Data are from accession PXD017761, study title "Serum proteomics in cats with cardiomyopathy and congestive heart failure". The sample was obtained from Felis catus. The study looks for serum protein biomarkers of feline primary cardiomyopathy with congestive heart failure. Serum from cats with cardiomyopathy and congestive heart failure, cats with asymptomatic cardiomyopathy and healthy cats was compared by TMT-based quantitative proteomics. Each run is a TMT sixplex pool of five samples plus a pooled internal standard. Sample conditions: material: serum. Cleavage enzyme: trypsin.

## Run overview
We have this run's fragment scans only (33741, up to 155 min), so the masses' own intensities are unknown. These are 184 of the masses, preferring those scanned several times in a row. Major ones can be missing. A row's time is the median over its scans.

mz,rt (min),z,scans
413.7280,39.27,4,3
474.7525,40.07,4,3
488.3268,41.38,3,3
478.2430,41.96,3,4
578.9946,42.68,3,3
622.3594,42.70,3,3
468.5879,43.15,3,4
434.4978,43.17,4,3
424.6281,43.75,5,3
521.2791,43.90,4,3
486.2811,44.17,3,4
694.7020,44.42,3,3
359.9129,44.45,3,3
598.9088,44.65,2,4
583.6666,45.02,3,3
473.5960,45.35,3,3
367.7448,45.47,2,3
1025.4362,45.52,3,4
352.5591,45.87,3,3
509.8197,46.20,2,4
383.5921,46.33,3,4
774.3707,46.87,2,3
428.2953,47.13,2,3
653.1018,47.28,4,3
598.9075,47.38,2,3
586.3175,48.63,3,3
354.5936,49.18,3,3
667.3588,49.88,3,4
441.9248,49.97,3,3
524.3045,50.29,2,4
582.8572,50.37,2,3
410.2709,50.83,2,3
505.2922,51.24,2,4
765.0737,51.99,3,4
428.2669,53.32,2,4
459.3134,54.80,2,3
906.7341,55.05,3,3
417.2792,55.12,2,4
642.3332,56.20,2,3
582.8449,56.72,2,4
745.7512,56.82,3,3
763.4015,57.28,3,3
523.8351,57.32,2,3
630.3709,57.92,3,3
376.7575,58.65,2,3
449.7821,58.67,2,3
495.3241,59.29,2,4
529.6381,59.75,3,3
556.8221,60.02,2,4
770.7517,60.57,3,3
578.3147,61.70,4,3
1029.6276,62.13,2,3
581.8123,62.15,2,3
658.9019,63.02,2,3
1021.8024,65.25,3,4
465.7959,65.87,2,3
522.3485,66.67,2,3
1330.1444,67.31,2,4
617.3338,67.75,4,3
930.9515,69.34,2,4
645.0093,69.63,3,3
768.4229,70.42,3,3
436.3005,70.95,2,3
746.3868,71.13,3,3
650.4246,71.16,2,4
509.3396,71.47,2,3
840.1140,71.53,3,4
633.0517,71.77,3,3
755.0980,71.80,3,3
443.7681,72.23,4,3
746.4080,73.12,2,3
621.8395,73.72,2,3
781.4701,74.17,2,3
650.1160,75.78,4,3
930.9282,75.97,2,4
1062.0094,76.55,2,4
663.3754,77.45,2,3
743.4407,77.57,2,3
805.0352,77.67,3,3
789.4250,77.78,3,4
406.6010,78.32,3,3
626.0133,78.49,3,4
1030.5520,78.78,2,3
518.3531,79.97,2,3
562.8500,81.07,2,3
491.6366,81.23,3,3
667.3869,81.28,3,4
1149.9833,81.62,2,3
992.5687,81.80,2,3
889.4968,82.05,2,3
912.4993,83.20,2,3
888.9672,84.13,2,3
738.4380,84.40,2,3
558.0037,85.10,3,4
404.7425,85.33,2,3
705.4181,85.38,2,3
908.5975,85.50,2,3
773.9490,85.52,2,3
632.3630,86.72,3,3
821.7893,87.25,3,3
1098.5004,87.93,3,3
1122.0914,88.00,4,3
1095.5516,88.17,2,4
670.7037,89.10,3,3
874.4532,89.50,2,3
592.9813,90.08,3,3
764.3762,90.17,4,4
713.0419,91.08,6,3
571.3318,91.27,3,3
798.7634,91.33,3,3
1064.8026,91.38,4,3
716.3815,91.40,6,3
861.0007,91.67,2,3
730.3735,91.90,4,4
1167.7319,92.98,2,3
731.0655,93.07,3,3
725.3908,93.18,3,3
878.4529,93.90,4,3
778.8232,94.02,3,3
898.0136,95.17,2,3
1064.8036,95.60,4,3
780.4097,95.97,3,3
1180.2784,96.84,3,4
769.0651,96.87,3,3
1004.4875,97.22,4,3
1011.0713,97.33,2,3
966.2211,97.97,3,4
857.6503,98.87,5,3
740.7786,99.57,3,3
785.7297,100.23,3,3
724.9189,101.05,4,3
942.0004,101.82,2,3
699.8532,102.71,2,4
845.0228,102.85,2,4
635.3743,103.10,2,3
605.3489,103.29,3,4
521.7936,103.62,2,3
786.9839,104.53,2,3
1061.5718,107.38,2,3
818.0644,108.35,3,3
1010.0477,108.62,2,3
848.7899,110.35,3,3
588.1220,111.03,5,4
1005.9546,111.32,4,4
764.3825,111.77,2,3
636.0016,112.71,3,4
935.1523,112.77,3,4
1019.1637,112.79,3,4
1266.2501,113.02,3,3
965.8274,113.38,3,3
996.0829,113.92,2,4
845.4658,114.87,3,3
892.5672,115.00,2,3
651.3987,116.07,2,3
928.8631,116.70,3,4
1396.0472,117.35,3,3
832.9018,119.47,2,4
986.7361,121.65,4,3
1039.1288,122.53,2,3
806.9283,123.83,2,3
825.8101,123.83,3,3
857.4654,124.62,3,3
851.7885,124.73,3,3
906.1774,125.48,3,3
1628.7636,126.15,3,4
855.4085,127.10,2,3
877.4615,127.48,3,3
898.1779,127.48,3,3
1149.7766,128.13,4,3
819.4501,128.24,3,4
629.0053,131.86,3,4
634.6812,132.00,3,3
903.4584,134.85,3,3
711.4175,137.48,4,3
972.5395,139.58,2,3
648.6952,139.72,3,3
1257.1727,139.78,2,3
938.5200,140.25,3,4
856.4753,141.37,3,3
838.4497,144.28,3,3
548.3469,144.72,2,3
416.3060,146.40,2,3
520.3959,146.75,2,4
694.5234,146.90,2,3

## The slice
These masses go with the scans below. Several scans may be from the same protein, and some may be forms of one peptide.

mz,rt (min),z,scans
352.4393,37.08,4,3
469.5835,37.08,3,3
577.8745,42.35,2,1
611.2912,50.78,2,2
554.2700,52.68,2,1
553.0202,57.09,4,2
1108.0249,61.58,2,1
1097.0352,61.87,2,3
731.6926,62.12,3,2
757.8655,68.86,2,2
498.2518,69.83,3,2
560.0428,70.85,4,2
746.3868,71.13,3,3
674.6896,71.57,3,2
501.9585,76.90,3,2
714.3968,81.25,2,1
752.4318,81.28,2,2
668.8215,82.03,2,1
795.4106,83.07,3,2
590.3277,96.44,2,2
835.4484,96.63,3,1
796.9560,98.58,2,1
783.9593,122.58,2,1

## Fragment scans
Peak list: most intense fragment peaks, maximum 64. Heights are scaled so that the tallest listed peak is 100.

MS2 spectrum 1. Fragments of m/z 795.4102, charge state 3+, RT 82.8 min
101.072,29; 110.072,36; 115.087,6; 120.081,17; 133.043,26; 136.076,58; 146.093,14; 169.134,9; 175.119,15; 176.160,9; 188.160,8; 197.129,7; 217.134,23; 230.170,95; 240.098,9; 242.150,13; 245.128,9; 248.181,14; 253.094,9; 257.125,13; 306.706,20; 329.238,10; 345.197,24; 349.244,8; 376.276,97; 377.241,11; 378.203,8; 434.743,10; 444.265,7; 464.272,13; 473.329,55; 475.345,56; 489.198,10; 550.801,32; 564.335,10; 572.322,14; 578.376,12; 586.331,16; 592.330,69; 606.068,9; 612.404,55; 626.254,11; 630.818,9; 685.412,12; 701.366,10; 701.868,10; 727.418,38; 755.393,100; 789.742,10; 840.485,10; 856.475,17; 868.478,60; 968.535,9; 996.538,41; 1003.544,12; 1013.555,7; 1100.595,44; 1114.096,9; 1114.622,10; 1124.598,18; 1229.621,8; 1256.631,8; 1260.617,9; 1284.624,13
Proposed peptide: [+229.1629]-FSQYLQQC[+57.0215]PFEDHVK[+229.1629] (confidence 0.99)
Source protein: Albumin (ALB, P49064)
Labelled peaks: 755.393 is b4, 376.276 is y1, 230.170 is tag ion, 592.330 is b3, 868.478 is b5, 136.076 is immonium Y, 475.345 is y2, 612.404 is y3, 1100.595 is y7, 996.538 is b6, 110.072 is immonium H, 550.801 is y7 2+, 101.072 is immonium Q, 133.043 is immonium C(cam), 217.134 is internal-PF-CO, 306.706 is y3 2+, 1124.598 is b7, 856.475 is y5, 120.081 is immonium F, 242.150 is internal-LQ, 1284.624 is b8, 257.125 is internal-QQ, 464.272 is b2, 1003.544 is y6, 377.241 is b1, 626.254 is internal-PFEDH, 489.198 is internal-PFED, 840.485 is a5, 564.335 is a3, 245.128 is internal-PF, 253.094 is internal-DH, 1260.617 is y8, 630.818 is y8 2+, 1256.631 is a8, 349.244 is a1

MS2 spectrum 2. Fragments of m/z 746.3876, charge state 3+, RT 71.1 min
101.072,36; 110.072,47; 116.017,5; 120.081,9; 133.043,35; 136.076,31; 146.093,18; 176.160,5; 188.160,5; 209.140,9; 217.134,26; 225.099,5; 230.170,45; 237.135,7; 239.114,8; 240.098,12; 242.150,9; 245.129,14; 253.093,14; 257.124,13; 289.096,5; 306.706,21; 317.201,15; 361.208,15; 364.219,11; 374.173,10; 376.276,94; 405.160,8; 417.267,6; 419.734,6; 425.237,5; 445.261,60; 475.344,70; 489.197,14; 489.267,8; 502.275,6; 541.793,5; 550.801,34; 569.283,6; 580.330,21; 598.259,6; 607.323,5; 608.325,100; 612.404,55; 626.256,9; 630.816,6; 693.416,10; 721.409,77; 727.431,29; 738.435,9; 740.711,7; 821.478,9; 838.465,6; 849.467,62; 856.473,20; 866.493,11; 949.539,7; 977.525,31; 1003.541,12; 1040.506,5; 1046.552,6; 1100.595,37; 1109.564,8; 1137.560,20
Relative to scan 1, this peptide measures about 147.07 Da lighter. The peaks in common include that scan's y2, y3, y3 2+, y5, y6, y7, y7 2+ and y8 2+. Moved by the same mass: that scan's b2 to 317.201 (b1 here), b3 to 445.261 (b2 here), b4 to 608.325 (b3 here), b5 to 721.409 (b4 here), b6 to 849.467 (b5 here).
Proposed peptide: [+229.1629]-SQYLQQC[+57.0215]PFEDHVK[+229.1629] (confidence 0.99)
Source protein: Albumin (ALB, P49064)
Labelled peaks: 608.325 is b3, 376.276 is y1, 721.409 is b4, 475.344 is y2, 849.467 is b5, 445.261 is b2, 612.404 is y3, 110.072 is immonium H, 230.170 is tag ion, 1100.595 is y7, 101.072 is immonium Q, 133.043 is immonium C(cam), 550.801 is y7 2+, 977.525 is b6, 136.076 is immonium Y, 727.431 is y4, 217.134 is internal-PF-CO, 580.330 is a3, 306.706 is y3 2+, 1137.560 is b7, 856.473 is y5, 317.201 is b1, 245.129 is internal-PF, 489.197 is internal-PFED, 253.093 is internal-DH, 257.124 is internal-QQ, 1003.541 is y6, 364.219 is y4 2+, 693.416 is a4, 374.173 is internal-PFE, 209.140 is internal-HV-CO, 821.478 is a5, 120.081 is immonium F, 242.150 is internal-LQ, 626.256 is internal-PFEDH, 1109.564 is a7, 405.160 is internal-C[+57.0215]PF, 740.711 is parent-NH3 3+, 237.135 is internal-HV, 419.734 is y5-H2O 2+, 838.465 is y5-H2O, 417.267 is a2, 502.275 is y6 2+, 630.816 is y8 2+, 225.099 is internal-DH-CO, 541.793 is y7-H2O 2+, 289.096 is internal-QC[+57.0215]

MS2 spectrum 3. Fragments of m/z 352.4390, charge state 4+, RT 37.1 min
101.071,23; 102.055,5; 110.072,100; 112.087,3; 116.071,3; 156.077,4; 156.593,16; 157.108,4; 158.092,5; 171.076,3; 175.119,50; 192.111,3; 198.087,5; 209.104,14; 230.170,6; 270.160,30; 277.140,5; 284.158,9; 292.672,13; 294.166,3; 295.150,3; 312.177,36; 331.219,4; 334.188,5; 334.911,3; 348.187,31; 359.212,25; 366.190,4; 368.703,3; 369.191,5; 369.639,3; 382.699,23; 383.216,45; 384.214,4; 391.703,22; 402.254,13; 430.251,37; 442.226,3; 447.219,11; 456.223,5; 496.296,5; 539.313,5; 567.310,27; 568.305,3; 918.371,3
Proposed peptide: [+229.1629]-EAHQSEIAHR (confidence 0.99)
Source protein: Albumin (ALB, P49064)
Labelled peaks: 110.072 is immonium H, 175.119 is y1, 383.216 is y3, 430.251 is b2, 312.177 is y2, 348.187 is b4 2+, 567.310 is b3, 359.212 is b1, 101.071 is immonium Q, 382.699 is b5-H2O 2+, 391.703 is b5 2+, 156.593 is y2 2+, 209.104 is internal-AH, 402.254 is a2, 447.219 is b6-H2O 2+, 284.158 is b3 2+, 230.170 is tag ion, 158.092 is y1-NH3, 102.055 is immonium E, 539.313 is a3, 456.223 is b6 2+, 496.296 is y4, 366.190 is y3-NH3, 331.219 is a1, 157.108 is y1-H2O, 294.166 is y2-H2O, 112.087 is immonium R-NH3, 295.150 is y2-NH3, 192.111 is y3 2+

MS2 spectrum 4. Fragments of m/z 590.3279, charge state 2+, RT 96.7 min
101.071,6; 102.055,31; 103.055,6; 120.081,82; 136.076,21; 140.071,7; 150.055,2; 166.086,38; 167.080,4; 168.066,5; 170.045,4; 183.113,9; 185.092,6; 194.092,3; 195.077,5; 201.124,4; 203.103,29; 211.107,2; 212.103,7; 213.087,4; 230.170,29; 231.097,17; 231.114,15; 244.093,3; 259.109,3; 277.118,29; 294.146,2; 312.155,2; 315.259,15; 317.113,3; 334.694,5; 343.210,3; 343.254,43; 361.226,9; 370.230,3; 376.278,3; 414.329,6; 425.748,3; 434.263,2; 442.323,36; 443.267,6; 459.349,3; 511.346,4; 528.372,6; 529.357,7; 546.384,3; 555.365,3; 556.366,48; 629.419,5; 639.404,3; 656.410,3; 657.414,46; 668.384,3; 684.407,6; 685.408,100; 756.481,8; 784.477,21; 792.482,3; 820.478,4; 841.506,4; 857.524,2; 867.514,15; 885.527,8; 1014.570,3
Proposed peptide: [+229.1629]-LVNEVTEF (confidence 0.99)
Source protein: Albumin (ALB, P49064)
Labelled peaks: 685.408 is b4, 120.081 is immonium F, 556.366 is b3, 657.414 is a4, 343.254 is b1, 166.086 is y1, 442.323 is b2, 102.055 is immonium E, 277.118 is y2-H2O, 203.103 is internal-TE-CO, 230.170 is tag ion, 784.477 is b5, 231.097 is internal-TE, 315.259 is a1, 867.514 is b6-H2O, 183.113 is internal-VT-H2O, 756.481 is a5, 885.527 is b6, 528.372 is a3, 414.329 is a2, 201.124 is internal-VT, 213.087 is internal-TE-H2O, 244.093 is internal-NE, 1014.570 is b7, 668.384 is b4-NH3, 857.524 is a6

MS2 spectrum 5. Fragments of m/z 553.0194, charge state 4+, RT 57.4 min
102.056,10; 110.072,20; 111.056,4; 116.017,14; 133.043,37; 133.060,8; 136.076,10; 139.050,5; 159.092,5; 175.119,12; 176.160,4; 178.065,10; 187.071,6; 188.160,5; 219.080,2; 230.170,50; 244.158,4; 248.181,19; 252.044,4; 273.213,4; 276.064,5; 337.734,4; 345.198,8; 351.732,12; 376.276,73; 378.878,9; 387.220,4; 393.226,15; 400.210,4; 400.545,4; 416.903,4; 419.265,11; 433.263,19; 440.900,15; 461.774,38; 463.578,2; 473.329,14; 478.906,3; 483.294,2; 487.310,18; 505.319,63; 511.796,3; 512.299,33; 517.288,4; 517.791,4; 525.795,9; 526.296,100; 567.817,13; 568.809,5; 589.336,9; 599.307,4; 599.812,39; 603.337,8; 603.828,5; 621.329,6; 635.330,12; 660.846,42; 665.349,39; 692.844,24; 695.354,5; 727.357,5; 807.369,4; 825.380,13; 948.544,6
Proposed peptide: [+229.1629]-DK[+229.1629]YGEM[+15.9949]ADC[+57.0215]C[+57.0215]EK[+229.1629] (confidence 0.99)
Source protein: Albumin (ALB, P49064)
Labelled peaks: 526.296 is b5 2+, 376.276 is y1, 505.319 is y2, 230.170 is tag ion, 599.812 is b6 2+, 665.349 is y3, 461.774 is b4 2+, 133.043 is immonium C(cam), 692.844 is b8 2+, 433.263 is b3 2+, 487.310 is y2-H2O, 825.380 is y4, 351.732 is b2 2+, 635.330 is b7 2+, 102.056 is immonium E, 136.076 is immonium Y, 345.198 is b1, 187.071 is internal-GE, 276.064 is internal-DC[+57.0215], 517.791 is b5-H2O 2+ 13C, 517.288 is b5-H2O 2+, 244.158 is y2-H2O 2+, 807.369 is y4-H2O, 219.080 is internal-M[+15.9949]A

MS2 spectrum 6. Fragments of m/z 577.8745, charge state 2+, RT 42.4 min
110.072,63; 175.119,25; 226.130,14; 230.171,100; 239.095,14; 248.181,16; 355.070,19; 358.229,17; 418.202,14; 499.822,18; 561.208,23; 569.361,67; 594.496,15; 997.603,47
Proposed peptide: unidentified

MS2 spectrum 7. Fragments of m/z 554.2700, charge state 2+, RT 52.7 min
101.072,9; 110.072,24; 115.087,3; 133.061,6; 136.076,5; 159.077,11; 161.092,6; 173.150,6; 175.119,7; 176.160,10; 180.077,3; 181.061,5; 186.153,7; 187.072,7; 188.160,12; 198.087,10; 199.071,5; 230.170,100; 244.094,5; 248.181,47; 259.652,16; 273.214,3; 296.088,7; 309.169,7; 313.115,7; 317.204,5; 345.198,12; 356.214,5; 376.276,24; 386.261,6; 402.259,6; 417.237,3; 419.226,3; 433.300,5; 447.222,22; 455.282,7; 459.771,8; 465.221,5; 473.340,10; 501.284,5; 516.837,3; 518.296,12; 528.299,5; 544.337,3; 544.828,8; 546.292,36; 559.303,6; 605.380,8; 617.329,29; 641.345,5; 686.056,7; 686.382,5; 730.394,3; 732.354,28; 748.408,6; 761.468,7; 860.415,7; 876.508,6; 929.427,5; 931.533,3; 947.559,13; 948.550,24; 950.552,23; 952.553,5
Proposed peptide: [+229.1629]-GC[+57.0215]VADQSAA (confidence 0.99)
Source protein: Albumin (ALB, P49064)
Labelled peaks: 230.170 is tag ion, 546.292 is b3, 617.329 is b4, 732.354 is b5, 447.222 is b2, 518.296 is a3, 101.072 is immonium Q, 860.415 is b6, 161.092 is y2, 929.427 is b7-H2O, 419.226 is a2

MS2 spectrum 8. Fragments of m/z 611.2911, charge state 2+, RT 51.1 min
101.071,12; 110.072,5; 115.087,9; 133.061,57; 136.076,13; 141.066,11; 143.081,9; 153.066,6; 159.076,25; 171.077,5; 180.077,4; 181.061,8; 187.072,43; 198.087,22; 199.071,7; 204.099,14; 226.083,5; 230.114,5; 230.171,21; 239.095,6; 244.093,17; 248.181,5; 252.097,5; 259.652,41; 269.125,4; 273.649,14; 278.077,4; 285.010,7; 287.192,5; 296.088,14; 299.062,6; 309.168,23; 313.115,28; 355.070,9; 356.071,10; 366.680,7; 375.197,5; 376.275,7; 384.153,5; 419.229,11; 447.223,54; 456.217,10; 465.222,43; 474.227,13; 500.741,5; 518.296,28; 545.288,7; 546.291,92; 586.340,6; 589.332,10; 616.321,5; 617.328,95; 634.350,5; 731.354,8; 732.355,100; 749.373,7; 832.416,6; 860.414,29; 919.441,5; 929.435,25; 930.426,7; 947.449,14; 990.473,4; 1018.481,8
Relative to scan 7, the neutral mass is about 114.04 Da heavier. Shared peaks include that scan's b2, b3, b4, b5 and b6.
Proposed peptide: [+229.1629]-GC[+57.0215]VADQSAAN (confidence 0.99)
Source protein: Albumin (ALB, P49064)
Labelled peaks: 732.355 is b5, 617.328 is b4, 546.291 is b3, 133.061 is y1, 447.223 is b2, 187.072 is y2-NH3, 860.414 is b6, 518.296 is a3, 159.076 is internal-SA, 929.435 is b7-H2O, 230.171 is tag ion, 244.093 is internal-DQ, 947.449 is b7, 204.099 is y2, 101.071 is immonium Q, 141.066 is internal-SA-H2O, 419.229 is a2, 589.332 is a4, 115.087 is internal-AA-CO, 143.081 is internal-AA, 1018.481 is b8, 930.426 is b7-NH3, 832.416 is a6, 230.114 is internal-SAA, 287.192 is b1

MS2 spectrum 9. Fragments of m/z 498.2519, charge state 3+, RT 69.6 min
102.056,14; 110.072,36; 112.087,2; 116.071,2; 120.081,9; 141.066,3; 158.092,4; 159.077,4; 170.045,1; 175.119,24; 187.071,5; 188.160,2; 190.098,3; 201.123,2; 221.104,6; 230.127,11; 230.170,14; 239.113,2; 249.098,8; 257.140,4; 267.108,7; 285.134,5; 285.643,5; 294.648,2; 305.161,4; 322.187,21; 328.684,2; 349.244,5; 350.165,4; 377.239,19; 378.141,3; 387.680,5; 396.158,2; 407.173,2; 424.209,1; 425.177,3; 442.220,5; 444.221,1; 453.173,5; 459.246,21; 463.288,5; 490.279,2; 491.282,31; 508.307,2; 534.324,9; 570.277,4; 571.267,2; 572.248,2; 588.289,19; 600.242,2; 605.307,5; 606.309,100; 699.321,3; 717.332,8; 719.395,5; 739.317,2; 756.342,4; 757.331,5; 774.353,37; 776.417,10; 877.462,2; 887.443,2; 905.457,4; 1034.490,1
Proposed peptide: [+229.1629]-FNDLGEEHFR (confidence 0.99)
Source protein: Albumin (ALB, P49064)
Labelled peaks: 606.309 is b3, 774.353 is y6, 110.072 is immonium H, 491.282 is b2, 175.119 is y1, 459.246 is y3, 322.187 is y2, 377.239 is b1, 588.289 is y4, 102.056 is immonium E, 230.170 is tag ion, 230.127 is y3 2+, 776.417 is b5, 120.081 is immonium F, 717.332 is y5, 249.098 is internal-EH-H2O, 267.108 is internal-EH, 349.244 is a1, 453.173 is internal-GEEH, 442.220 is y3-NH3, 719.395 is b4, 285.134 is internal-HF, 187.071 is internal-GE, 285.643 is y4-H2O 2+, 757.331 is y6-NH3, 387.680 is y6 2+, 463.288 is a2, 350.165 is y5-H2O 2+, 905.457 is b6, 305.161 is y2-NH3, 570.277 is y4-H2O, 158.092 is y1-NH3, 257.140 is internal-HF-CO, 756.342 is y6-H2O, 159.077 is internal-GE-CO, 699.321 is y5-H2O, 887.443 is y7, 571.267 is y4-NH3, 877.462 is a6, 112.087 is immonium R-NH3, 294.648 is y4 2+, 239.113 is internal-EH-CO, 1034.490 is b7, 444.221 is y7 2+

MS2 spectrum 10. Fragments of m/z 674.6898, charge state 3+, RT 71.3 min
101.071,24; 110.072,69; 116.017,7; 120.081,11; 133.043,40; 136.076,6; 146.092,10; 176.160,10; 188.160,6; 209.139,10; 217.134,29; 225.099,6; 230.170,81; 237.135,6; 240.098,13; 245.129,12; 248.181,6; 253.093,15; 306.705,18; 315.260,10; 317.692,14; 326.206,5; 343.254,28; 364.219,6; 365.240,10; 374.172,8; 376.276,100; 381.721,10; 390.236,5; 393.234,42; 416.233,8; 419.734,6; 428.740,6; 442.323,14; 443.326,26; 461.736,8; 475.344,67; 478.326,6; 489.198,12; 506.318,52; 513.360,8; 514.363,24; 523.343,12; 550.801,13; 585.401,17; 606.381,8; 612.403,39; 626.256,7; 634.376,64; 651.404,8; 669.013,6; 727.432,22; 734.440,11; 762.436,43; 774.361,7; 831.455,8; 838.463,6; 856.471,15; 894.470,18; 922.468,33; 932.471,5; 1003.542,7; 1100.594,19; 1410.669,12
Relative to scan 2, this peptide measures about 215.09 Da lighter. The peaks in common include that scan's y3, y3 2+, y4, y4 2+, y5, y6, y7 and y7 2+. Moved by the same mass: that scan's b3 to 393.234 (b1 here), b4 to 506.318 (b2 here), b5 to 634.376 (b3 here), b6 to 762.436 (b4 here), b7 to 922.468 (b5 here).
Proposed peptide: [+229.1629]-YLQQC[+57.0215]PFEDHVK[+229.1629] (confidence 0.99)
Source protein: Albumin (ALB, P49064)
Labelled peaks: 376.276 is y1, 230.170 is tag ion, 110.072 is immonium H, 475.344 is y2, 634.376 is b3, 506.318 is b2, 762.436 is b4, 393.234 is b1, 133.043 is immonium C(cam), 612.403 is y3, 922.468 is b5, 217.134 is internal-PF-CO, 101.071 is immonium Q, 727.432 is y4, 1100.594 is y7, 306.705 is y3 2+, 894.470 is a5, 856.471 is y5, 253.093 is internal-DH, 550.801 is y7 2+, 245.129 is internal-PF, 489.198 is internal-PFED, 1410.669 is b9, 734.440 is a4, 120.081 is immonium F, 365.240 is a1, 209.139 is internal-HV-CO, 374.172 is internal-PFE, 606.381 is a3, 774.361 is b10 2+, 1003.542 is y6, 626.256 is internal-PFEDH, 225.099 is internal-DH-CO, 419.734 is y5-H2O 2+, 364.219 is y4 2+, 838.463 is y5-H2O, 478.326 is a2, 669.013 is parent-NH3 3+, 136.076 is immonium Y, 237.135 is internal-HV, 428.740 is y5 2+

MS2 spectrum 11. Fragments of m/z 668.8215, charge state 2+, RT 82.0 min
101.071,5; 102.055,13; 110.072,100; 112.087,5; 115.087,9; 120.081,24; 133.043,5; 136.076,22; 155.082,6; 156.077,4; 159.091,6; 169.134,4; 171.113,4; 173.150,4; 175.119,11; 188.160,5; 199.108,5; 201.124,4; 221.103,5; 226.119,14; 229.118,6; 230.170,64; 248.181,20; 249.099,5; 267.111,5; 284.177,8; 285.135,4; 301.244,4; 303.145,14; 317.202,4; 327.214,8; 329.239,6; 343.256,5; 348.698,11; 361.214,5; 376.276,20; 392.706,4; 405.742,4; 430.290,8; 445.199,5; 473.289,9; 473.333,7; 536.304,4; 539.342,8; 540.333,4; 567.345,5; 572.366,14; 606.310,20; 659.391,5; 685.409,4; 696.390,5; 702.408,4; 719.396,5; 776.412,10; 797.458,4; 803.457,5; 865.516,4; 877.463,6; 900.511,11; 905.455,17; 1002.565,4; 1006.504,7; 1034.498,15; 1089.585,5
Relative to scan 9, this peptide measures about 156.11 Da lighter. Recurring here: that scan's b3, b4, b5, b6 and b7. Moved by the same mass: that scan's y3 to 303.145 (y2 here).
Proposed peptide: [+229.1629]-FNDLGEEHF (confidence 0.98)
Source protein: Albumin (ALB, P49064)
Labelled peaks: 110.072 is immonium H, 230.170 is tag ion, 120.081 is immonium F, 606.310 is b3, 905.455 is b6, 1034.498 is b7, 303.145 is y2, 102.055 is immonium E, 776.412 is b5, 1006.504 is a7, 877.463 is a6, 719.396 is b4, 285.135 is y2-H2O

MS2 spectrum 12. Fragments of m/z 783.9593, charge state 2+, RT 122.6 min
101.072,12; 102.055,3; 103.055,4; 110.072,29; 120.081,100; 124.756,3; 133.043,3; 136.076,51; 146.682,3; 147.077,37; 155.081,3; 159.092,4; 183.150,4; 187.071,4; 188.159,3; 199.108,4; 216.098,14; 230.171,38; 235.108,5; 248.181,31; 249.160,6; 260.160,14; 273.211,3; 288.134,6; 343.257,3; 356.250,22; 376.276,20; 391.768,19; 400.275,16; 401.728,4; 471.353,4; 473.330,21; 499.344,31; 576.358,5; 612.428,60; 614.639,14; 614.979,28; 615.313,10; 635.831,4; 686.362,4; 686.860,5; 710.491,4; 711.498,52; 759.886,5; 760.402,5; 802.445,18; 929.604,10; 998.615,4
Proposed peptide: [+229.1629]-GLVLVAFSQYLQ (confidence 0.99)
Source protein: Albumin (ALB, P49064)
Labelled peaks: 120.081 is immonium F, 612.428 is b4, 711.498 is b5, 136.076 is immonium Y, 230.171 is tag ion, 147.077 is y1, 499.344 is b3, 400.275 is b2, 260.160 is y2, 216.098 is internal-SQ, 101.072 is immonium Q, 929.604 is b7, 235.108 is internal-FS, 998.615 is b8-H2O, 471.353 is a3

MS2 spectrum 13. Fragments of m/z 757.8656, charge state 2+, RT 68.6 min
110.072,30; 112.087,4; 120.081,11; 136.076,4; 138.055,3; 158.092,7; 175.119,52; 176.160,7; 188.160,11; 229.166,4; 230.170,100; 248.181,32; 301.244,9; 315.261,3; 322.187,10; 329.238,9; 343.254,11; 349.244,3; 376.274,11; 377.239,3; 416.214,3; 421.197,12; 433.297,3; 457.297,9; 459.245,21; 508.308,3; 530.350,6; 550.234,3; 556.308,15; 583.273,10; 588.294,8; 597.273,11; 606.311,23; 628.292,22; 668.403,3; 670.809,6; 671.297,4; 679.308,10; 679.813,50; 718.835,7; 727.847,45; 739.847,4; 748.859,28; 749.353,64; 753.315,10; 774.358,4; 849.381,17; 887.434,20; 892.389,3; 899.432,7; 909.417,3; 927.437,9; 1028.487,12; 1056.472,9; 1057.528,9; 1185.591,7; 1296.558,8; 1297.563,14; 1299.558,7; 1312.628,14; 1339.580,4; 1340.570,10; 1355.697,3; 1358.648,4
Against scan 9, this peptide measures about 21.98 Da heavier. The peaks in common include scan 9's b1, y1, y2, y3, y4, y6 and y7. Moved by the same mass: that scan's b3 to 628.292, b6 to 927.437, b7 to 1056.472.
Proposed peptide: [+229.1629]-FNDLGEEHFR plus a sodium ion in place of a proton (+21.982 Da), site not determined (confidence 0.90)
Source protein: Albumin (ALB, P49064)
Labelled peaks: 230.170 is tag ion, 749.353 is parent-NH3 2+, 175.119 is y1, 110.072 is immonium H, 748.859 is parent-H2O 2+, 628.292 is b3, 459.245 is y3, 887.434 is y7, 1028.487 is a7, 597.273 is b8 2+, 120.081 is immonium F, 322.187 is y2, 927.437 is b6, 1056.472 is b7, 588.294 is y4, 158.092 is y1-NH3, 670.809 is b9 2+, 112.087 is immonium R-NH3, 774.358 is y6, 377.239 is b1, 909.417 is b6-H2O, 349.244 is a1

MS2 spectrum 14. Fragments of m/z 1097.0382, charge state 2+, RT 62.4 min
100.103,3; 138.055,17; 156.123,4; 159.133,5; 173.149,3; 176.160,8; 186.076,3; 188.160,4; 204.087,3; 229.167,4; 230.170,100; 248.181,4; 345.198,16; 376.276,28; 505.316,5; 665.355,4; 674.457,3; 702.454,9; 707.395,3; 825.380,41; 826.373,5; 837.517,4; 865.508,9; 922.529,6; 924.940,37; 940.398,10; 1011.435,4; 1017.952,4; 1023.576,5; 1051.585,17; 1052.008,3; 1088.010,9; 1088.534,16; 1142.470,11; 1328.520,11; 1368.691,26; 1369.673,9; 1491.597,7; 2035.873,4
Compared with scan 5, this peptide measures about 15.99 Da lighter. Shared peaks include that scan's b1, y1, y2, y3 and y4.
Proposed peptide: [+229.1629]-DK[+229.1629]YGEMADC[+57.0215]C[+57.0215]EK[+229.1629] (confidence 0.99)
Source protein: Albumin (ALB, P49064)
Labelled peaks: 230.170 is tag ion, 825.380 is y4, 924.940 is y11 2+, 376.276 is y1, 1368.691 is b8, 1051.585 is b5, 1088.534 is parent-NH3 2+, 345.198 is b1, 1142.470 is y7, 940.398 is y5, 1088.010 is parent-H2O 2+, 865.508 is b3, 702.454 is b2, 1491.597 is y10, 922.529 is b4, 505.316 is y2, 837.517 is a3, 1011.435 is y6, 665.355 is y3, 707.395 is internal-K[+229.1629]YGE, 674.457 is a2

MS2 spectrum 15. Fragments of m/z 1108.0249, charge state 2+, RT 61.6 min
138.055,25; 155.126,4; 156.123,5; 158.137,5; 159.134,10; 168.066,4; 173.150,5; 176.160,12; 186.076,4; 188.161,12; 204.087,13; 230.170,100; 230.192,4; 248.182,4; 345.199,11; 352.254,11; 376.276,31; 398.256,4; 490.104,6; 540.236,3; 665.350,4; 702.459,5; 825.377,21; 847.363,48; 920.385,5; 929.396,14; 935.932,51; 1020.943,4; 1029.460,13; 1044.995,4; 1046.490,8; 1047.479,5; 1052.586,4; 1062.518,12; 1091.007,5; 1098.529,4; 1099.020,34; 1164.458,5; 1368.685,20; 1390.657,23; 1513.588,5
Against scan 14, the neutral mass is about 21.97 Da heavier. Shared peaks include that scan's b1, b2, y1, y3 and y4. Shifted by that mass, divided by the ion's charge: scan 14's b8 to 1390.657, y7 to 1164.458, y10 to 1513.588, y11 2+ to 935.932.
Proposed peptide: [+229.1629]-DK[+229.1629]YGEMADC[+57.0215]C[+57.0215]EK[+229.1629] + a sodium ion in place of a proton (+21.982 Da) (site open) (confidence 0.90)
Source protein: Albumin (ALB, P49064)
Labelled peaks: 230.170 is tag ion, 935.932 is y11 2+, 847.363 is b10-NH3 2+, 1099.020 is parent-H2O 2+, 376.276 is y1, 1390.657 is b8, 825.377 is y4, 345.199 is b1, 702.459 is b2, 1513.588 is y10, 1164.458 is y7, 920.385 is b11 2+, 665.350 is y3

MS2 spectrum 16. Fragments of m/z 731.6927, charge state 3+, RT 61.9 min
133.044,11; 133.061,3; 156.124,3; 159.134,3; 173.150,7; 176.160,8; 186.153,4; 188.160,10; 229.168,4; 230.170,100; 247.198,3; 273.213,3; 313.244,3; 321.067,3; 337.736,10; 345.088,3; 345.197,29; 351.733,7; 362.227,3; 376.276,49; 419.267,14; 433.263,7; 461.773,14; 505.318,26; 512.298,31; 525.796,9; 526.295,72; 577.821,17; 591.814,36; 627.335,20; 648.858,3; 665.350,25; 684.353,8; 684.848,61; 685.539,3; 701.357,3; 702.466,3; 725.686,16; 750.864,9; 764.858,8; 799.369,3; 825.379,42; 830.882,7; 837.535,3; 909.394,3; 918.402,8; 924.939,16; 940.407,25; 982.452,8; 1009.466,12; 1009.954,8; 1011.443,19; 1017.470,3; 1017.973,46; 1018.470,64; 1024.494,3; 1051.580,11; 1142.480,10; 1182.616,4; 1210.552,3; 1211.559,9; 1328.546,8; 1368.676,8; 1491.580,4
The same neutral mass as scan 14, at another charge. Recurring here: scan 14's y1, y2, y3, y4, y5, y6, y7 and y11 2+.
Proposed peptide: [+229.1629]-DK[+229.1629]YGEMADC[+57.0215]C[+57.0215]EK[+229.1629] (confidence 0.99)
Source protein: Albumin (ALB, P49064)
Labelled peaks: 230.170 is tag ion, 526.295 is b5 2+, 684.848 is b8 2+, 376.276 is y1, 825.379 is y4, 591.814 is b6 2+, 345.197 is b1, 505.318 is y2, 940.407 is y5, 665.350 is y3, 627.335 is b7 2+, 1011.443 is y6, 924.939 is y11 2+, 725.686 is parent-H2O 3+, 461.773 is b4 2+, 1051.580 is b5, 133.044 is immonium C(cam), 1142.480 is y7, 1368.676 is b8, 1328.546 is y9, 764.858 is b9 2+, 351.733 is b2 2+, 433.263 is b3 2+, 1182.616 is b6, 909.394 is b11 2+, 321.067 is internal-C[+57.0215]C[+57.0215]

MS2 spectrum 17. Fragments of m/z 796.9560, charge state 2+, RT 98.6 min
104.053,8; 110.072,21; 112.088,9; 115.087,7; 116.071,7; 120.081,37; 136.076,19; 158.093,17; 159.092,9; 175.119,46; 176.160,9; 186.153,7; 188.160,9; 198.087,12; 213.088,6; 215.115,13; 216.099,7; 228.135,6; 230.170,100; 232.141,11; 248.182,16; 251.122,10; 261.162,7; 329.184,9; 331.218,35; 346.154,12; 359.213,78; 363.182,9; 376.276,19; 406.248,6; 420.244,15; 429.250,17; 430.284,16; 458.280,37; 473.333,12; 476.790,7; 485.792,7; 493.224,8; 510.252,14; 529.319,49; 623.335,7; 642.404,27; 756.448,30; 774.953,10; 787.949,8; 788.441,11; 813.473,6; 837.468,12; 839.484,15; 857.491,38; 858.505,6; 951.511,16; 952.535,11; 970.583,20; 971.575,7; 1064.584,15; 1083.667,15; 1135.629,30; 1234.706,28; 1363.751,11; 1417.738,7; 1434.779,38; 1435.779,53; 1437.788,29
Proposed peptide: [+229.1629]-EVALNTIIFMGR (confidence 0.99)
Source protein: Antithrombin-III (SERPINC1, P41361, Bos taurus), a common contaminant
Labelled peaks: 230.170 is tag ion, 359.213 is b1, 529.319 is b3, 175.119 is y1, 857.491 is b6, 120.081 is immonium F, 458.280 is b2, 331.218 is a1, 756.448 is b5, 1135.629 is y10, 1234.706 is y11, 642.404 is b4, 970.583 is b7, 158.093 is y1-NH3, 951.511 is y8, 430.284 is a2, 1083.667 is b8, 1064.584 is y9, 839.484 is b6-H2O, 510.252 is y4, 215.115 is y2-NH3, 837.468 is y7, 198.087 is internal-NT-H2O, 346.154 is y3-NH3, 232.141 is y2, 788.441 is parent-NH3 2+, 329.184 is internal-LNT, 112.088 is immonium R-NH3, 363.182 is y3, 493.224 is y4-NH3, 104.053 is immonium M, 787.949 is parent-H2O 2+, 216.099 is internal-NT, 261.162 is internal-IF, 623.335 is y5, 228.135 is internal-LN

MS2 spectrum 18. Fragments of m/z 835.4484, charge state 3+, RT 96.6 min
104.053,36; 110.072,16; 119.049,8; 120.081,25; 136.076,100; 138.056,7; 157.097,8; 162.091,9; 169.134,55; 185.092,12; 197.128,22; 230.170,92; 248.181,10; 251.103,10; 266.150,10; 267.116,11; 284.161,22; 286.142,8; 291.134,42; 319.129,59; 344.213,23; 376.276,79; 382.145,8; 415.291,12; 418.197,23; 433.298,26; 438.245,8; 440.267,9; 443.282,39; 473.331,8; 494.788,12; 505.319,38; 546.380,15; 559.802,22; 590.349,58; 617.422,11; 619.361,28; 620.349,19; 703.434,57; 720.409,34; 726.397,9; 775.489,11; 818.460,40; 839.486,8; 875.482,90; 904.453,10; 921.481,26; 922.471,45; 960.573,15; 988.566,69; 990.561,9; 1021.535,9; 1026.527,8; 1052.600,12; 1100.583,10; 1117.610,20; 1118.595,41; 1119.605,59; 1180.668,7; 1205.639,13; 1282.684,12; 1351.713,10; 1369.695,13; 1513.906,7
Proposed peptide: not identified

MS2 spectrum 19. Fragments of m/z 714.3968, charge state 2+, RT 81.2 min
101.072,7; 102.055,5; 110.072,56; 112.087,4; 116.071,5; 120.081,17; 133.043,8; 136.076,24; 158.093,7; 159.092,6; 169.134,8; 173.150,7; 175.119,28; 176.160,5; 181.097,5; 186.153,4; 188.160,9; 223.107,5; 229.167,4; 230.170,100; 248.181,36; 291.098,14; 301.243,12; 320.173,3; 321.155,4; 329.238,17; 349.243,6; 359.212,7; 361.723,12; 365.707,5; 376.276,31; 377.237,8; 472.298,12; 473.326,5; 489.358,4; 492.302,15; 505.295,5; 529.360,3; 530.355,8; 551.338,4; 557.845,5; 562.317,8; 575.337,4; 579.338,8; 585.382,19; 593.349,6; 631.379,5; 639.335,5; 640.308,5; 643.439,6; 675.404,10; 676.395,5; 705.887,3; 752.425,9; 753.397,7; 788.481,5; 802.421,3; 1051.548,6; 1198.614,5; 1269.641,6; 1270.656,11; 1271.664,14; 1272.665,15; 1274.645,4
Proposed peptide: [+229.1629]-FQGLIGGTSYR (confidence 0.99)
Source protein: Ig-like domain-containing protein (A0ABI7ZX60)
Labelled peaks: 230.170 is tag ion, 175.119 is y1, 136.076 is immonium Y, 120.081 is immonium F, 675.404 is b4, 377.237 is b1, 562.317 is b3, 158.093 is y1-NH3, 101.072 is immonium Q, 753.397 is y7, 349.243 is a1, 1051.548 is y10, 788.481 is b5, 505.295 is b2, 640.308 is y6, 112.087 is immonium R-NH3, 321.155 is y2-NH3, 320.173 is y2-H2O, 705.887 is parent-NH3 2+

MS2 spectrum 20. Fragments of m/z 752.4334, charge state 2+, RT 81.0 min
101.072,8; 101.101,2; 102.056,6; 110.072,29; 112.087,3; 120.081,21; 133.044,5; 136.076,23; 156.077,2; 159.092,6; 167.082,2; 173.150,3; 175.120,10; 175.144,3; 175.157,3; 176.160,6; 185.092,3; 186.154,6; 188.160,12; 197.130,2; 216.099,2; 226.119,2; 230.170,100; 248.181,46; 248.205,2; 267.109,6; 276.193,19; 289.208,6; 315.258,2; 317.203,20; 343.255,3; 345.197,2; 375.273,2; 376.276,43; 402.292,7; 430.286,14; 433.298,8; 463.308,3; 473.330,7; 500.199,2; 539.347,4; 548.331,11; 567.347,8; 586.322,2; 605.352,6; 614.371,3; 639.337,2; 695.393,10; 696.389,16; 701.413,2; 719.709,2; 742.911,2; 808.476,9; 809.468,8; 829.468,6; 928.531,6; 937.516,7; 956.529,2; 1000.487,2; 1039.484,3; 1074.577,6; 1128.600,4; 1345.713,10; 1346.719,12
Proposed peptide: [+229.1629]-SLHELFGDK[+229.1629] (confidence 0.99)
Source protein: a variant or close relative of Albumin (ALB, P49064)
Labelled peaks: 230.170 is tag ion, 376.276 is y1, 110.072 is immonium H, 120.081 is immonium F, 317.203 is b1, 696.389 is b4, 430.286 is b2, 695.393 is y4, 808.476 is y5, 567.347 is b3, 809.468 is b5, 402.292 is a2, 937.516 is y6, 289.208 is a1, 102.056 is immonium E, 1074.577 is y7, 539.347 is a3

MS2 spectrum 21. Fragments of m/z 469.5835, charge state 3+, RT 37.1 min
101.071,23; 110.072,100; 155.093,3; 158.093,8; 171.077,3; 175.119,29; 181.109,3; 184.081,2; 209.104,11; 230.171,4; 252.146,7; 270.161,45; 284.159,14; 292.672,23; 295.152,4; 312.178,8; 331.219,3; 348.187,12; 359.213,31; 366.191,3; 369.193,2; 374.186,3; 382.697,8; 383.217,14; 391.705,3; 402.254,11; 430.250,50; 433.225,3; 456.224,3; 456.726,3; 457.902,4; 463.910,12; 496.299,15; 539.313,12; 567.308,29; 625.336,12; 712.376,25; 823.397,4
The same neutral mass as scan 3, at another charge and at about the same time. Recurring here: that scan's b3 2+, b4 2+, b5 2+, b6 2+, y1, y2, y3 and y4.
Proposed peptide: [+229.1629]-EAHQSEIAHR (confidence 0.99)
Source protein: Albumin (ALB, P49064)
Labelled peaks: 110.072 is immonium H, 430.250 is b2, 359.213 is b1, 567.308 is b3, 175.119 is y1, 712.376 is y6, 101.071 is immonium Q, 496.299 is y4, 284.159 is b3 2+, 383.217 is y3, 539.313 is a3, 348.187 is b4 2+, 463.910 is parent-NH3 3+, 625.336 is y5, 402.254 is a2, 209.104 is internal-AH, 382.697 is b5-H2O 2+, 158.093 is y1-NH3, 312.178 is y2, 230.171 is tag ion, 295.152 is y2-NH3, 456.726 is b6 2+ 13C, 456.224 is b6 2+, 331.219 is a1, 391.705 is b5 2+, 366.191 is y3-NH3, 181.109 is internal-AH-CO

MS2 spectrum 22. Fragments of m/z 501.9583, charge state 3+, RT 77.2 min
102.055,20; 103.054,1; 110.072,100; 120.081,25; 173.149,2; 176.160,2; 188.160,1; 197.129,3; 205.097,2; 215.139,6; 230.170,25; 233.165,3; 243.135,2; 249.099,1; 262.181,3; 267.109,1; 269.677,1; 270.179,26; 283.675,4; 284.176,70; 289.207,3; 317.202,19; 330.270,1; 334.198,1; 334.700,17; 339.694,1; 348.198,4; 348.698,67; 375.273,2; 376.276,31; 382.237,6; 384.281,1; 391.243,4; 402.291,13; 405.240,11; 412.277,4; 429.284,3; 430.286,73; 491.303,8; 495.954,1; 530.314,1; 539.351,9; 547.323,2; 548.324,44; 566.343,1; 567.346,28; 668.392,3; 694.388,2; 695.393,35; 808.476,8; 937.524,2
Same neutral mass as scan 20, at another charge, but 4 min earlier. Shared peaks include that scan's b1, b2, b3, y1, y4, y5 and y6.
Proposed peptide: [+229.1629]-SLHELFGDK[+229.1629] (confidence 0.99)
Source protein: a variant or close relative of Albumin (ALB, P49064)
Labelled peaks: 110.072 is immonium H, 430.286 is b2, 284.176 is b3 2+, 348.698 is b4 2+, 548.324 is y3, 695.393 is y4, 376.276 is y1, 567.346 is b3, 230.170 is tag ion, 120.081 is immonium F, 102.055 is immonium E, 317.202 is b1, 402.291 is a2, 405.240 is b5 2+, 539.351 is a3, 808.476 is y5, 491.303 is y2, 215.139 is internal-EL-CO, 412.277 is b2-H2O, 348.198 is y4 2+, 289.207 is a1, 937.524 is y6, 243.135 is internal-EL, 205.097 is internal-FG, 267.109 is internal-HE, 249.099 is internal-HE-H2O, 495.954 is parent-H2O 3+, 530.314 is y3-H2O, 339.694 is b4-H2O 2+

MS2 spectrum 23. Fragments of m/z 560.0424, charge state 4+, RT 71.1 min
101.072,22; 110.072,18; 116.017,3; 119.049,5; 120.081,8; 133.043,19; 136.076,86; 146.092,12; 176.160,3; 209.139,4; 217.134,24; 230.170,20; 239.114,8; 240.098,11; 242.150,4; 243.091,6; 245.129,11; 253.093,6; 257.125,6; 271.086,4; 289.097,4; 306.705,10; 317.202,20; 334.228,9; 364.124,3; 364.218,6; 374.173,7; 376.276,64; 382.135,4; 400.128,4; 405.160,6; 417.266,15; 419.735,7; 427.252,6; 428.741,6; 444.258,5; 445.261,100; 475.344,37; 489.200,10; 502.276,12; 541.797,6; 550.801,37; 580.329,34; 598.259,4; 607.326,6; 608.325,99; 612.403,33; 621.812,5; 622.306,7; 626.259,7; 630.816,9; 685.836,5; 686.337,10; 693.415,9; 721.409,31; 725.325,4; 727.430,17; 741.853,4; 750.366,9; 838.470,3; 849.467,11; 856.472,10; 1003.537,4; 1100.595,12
The same neutral mass as scan 2, in a different charge state and at about the same time. The peaks in common include scan 2's y4, y4 2+, y5, y6, y6 2+, y7, y7 2+ and y8 2+.
Proposed peptide: [+229.1629]-SQYLQQC[+57.0215]PFEDHVK[+229.1629] (confidence 0.99)
Source protein: Albumin (ALB, P49064)
Labelled peaks: 445.261 is b2, 608.325 is b3, 136.076 is immonium Y, 376.276 is y1, 550.801 is y7 2+, 475.344 is y2, 580.329 is a3, 612.403 is y3, 721.409 is b4, 217.134 is internal-PF-CO, 101.072 is immonium Q, 317.202 is b1, 230.170 is tag ion, 133.043 is immonium C(cam), 110.072 is immonium H, 727.430 is y4, 417.266 is a2, 502.276 is y6 2+, 1100.595 is y7, 849.467 is b5, 245.129 is internal-PF, 856.472 is y5, 306.705 is y3 2+, 686.337 is y9-NH3 2+, 489.200 is internal-PFED, 630.816 is y8 2+, 693.415 is a4, 750.366 is y10-NH3 2+, 120.081 is immonium F, 374.173 is internal-PFE, 419.735 is y5-H2O 2+, 626.259 is internal-PFEDH, 622.306 is y8-NH3 2+, 427.252 is b2-H2O, 257.125 is internal-QQ, 428.741 is y5 2+, 405.160 is internal-C[+57.0215]PF, 541.797 is y7-H2O 2+, 253.093 is internal-DH, 364.218 is y4 2+, 685.836 is y9-H2O 2+, 621.812 is y8-H2O 2+, 1003.537 is y6, 242.150 is internal-LQ, 289.097 is internal-QC[+57.0215], 382.135 is internal-EDH, 725.325 is internal-PFEDHV, 364.124 is internal-EDH-H2O, 838.470 is y5-H2O

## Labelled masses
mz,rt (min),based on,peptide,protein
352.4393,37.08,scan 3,[+229.1629]-EAHQSEIAHR,ALB
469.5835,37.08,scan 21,[+229.1629]-EAHQSEIAHR,ALB
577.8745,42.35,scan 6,unknown,-
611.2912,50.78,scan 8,[+229.1629]-GC[+57.0215]VADQSAAN,ALB
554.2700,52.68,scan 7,[+229.1629]-GC[+57.0215]VADQSAA,ALB
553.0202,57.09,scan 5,[+229.1629]-DK[+229.1629]YGEM[+15.9949]ADC[+57.0215]C[+57.0215]EK[+229.1629],ALB
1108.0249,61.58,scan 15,"[+229.1629]-DK[+229.1629]YGEMADC[+57.0215]C[+57.0215]EK[+229.1629], carrying a sodium ion in place of a proton (+21.982 Da) at an undetermined site",ALB
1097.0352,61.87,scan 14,[+229.1629]-DK[+229.1629]YGEMADC[+57.0215]C[+57.0215]EK[+229.1629],ALB
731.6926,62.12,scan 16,[+229.1629]-DK[+229.1629]YGEMADC[+57.0215]C[+57.0215]EK[+229.1629],ALB
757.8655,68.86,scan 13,"[+229.1629]-FNDLGEEHFR plus a sodium ion in place of a proton (+21.982 Da), site not determined",ALB
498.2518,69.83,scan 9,[+229.1629]-FNDLGEEHFR,ALB
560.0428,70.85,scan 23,[+229.1629]-SQYLQQC[+57.0215]PFEDHVK[+229.1629],ALB
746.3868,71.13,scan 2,[+229.1629]-SQYLQQC[+57.0215]PFEDHVK[+229.1629],ALB
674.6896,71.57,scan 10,[+229.1629]-YLQQC[+57.0215]PFEDHVK[+229.1629],ALB
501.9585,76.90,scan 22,[+229.1629]-SLHELFGDK[+229.1629],a variant or close relative of ALB
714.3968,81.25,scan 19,[+229.1629]-FQGLIGGTSYR,Ig-like domain-containing protein (A0ABI7ZX60)
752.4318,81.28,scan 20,[+229.1629]-SLHELFGDK[+229.1629],a variant or close relative of ALB
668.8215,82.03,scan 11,[+229.1629]-FNDLGEEHF,ALB
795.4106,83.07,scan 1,[+229.1629]-FSQYLQQC[+57.0215]PFEDHVK[+229.1629],ALB
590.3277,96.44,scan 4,[+229.1629]-LVNEVTEF,ALB
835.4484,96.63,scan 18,unknown,-
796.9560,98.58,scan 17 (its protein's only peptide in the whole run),[+229.1629]-EVALNTIIFMGR,"SERPINC1 of Bos taurus, a contaminant (rests on one peptide)"
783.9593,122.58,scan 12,[+229.1629]-GLVLVAFSQYLQ,ALB

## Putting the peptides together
- Scans 1, 2, 3, 4, 5, 7, 8, 9, 10, 11, 12, 13, 14, 15, 16, 20, 21, 22 and 23: 12 peptides of Albumin (ALB, P49064) or of its close relatives.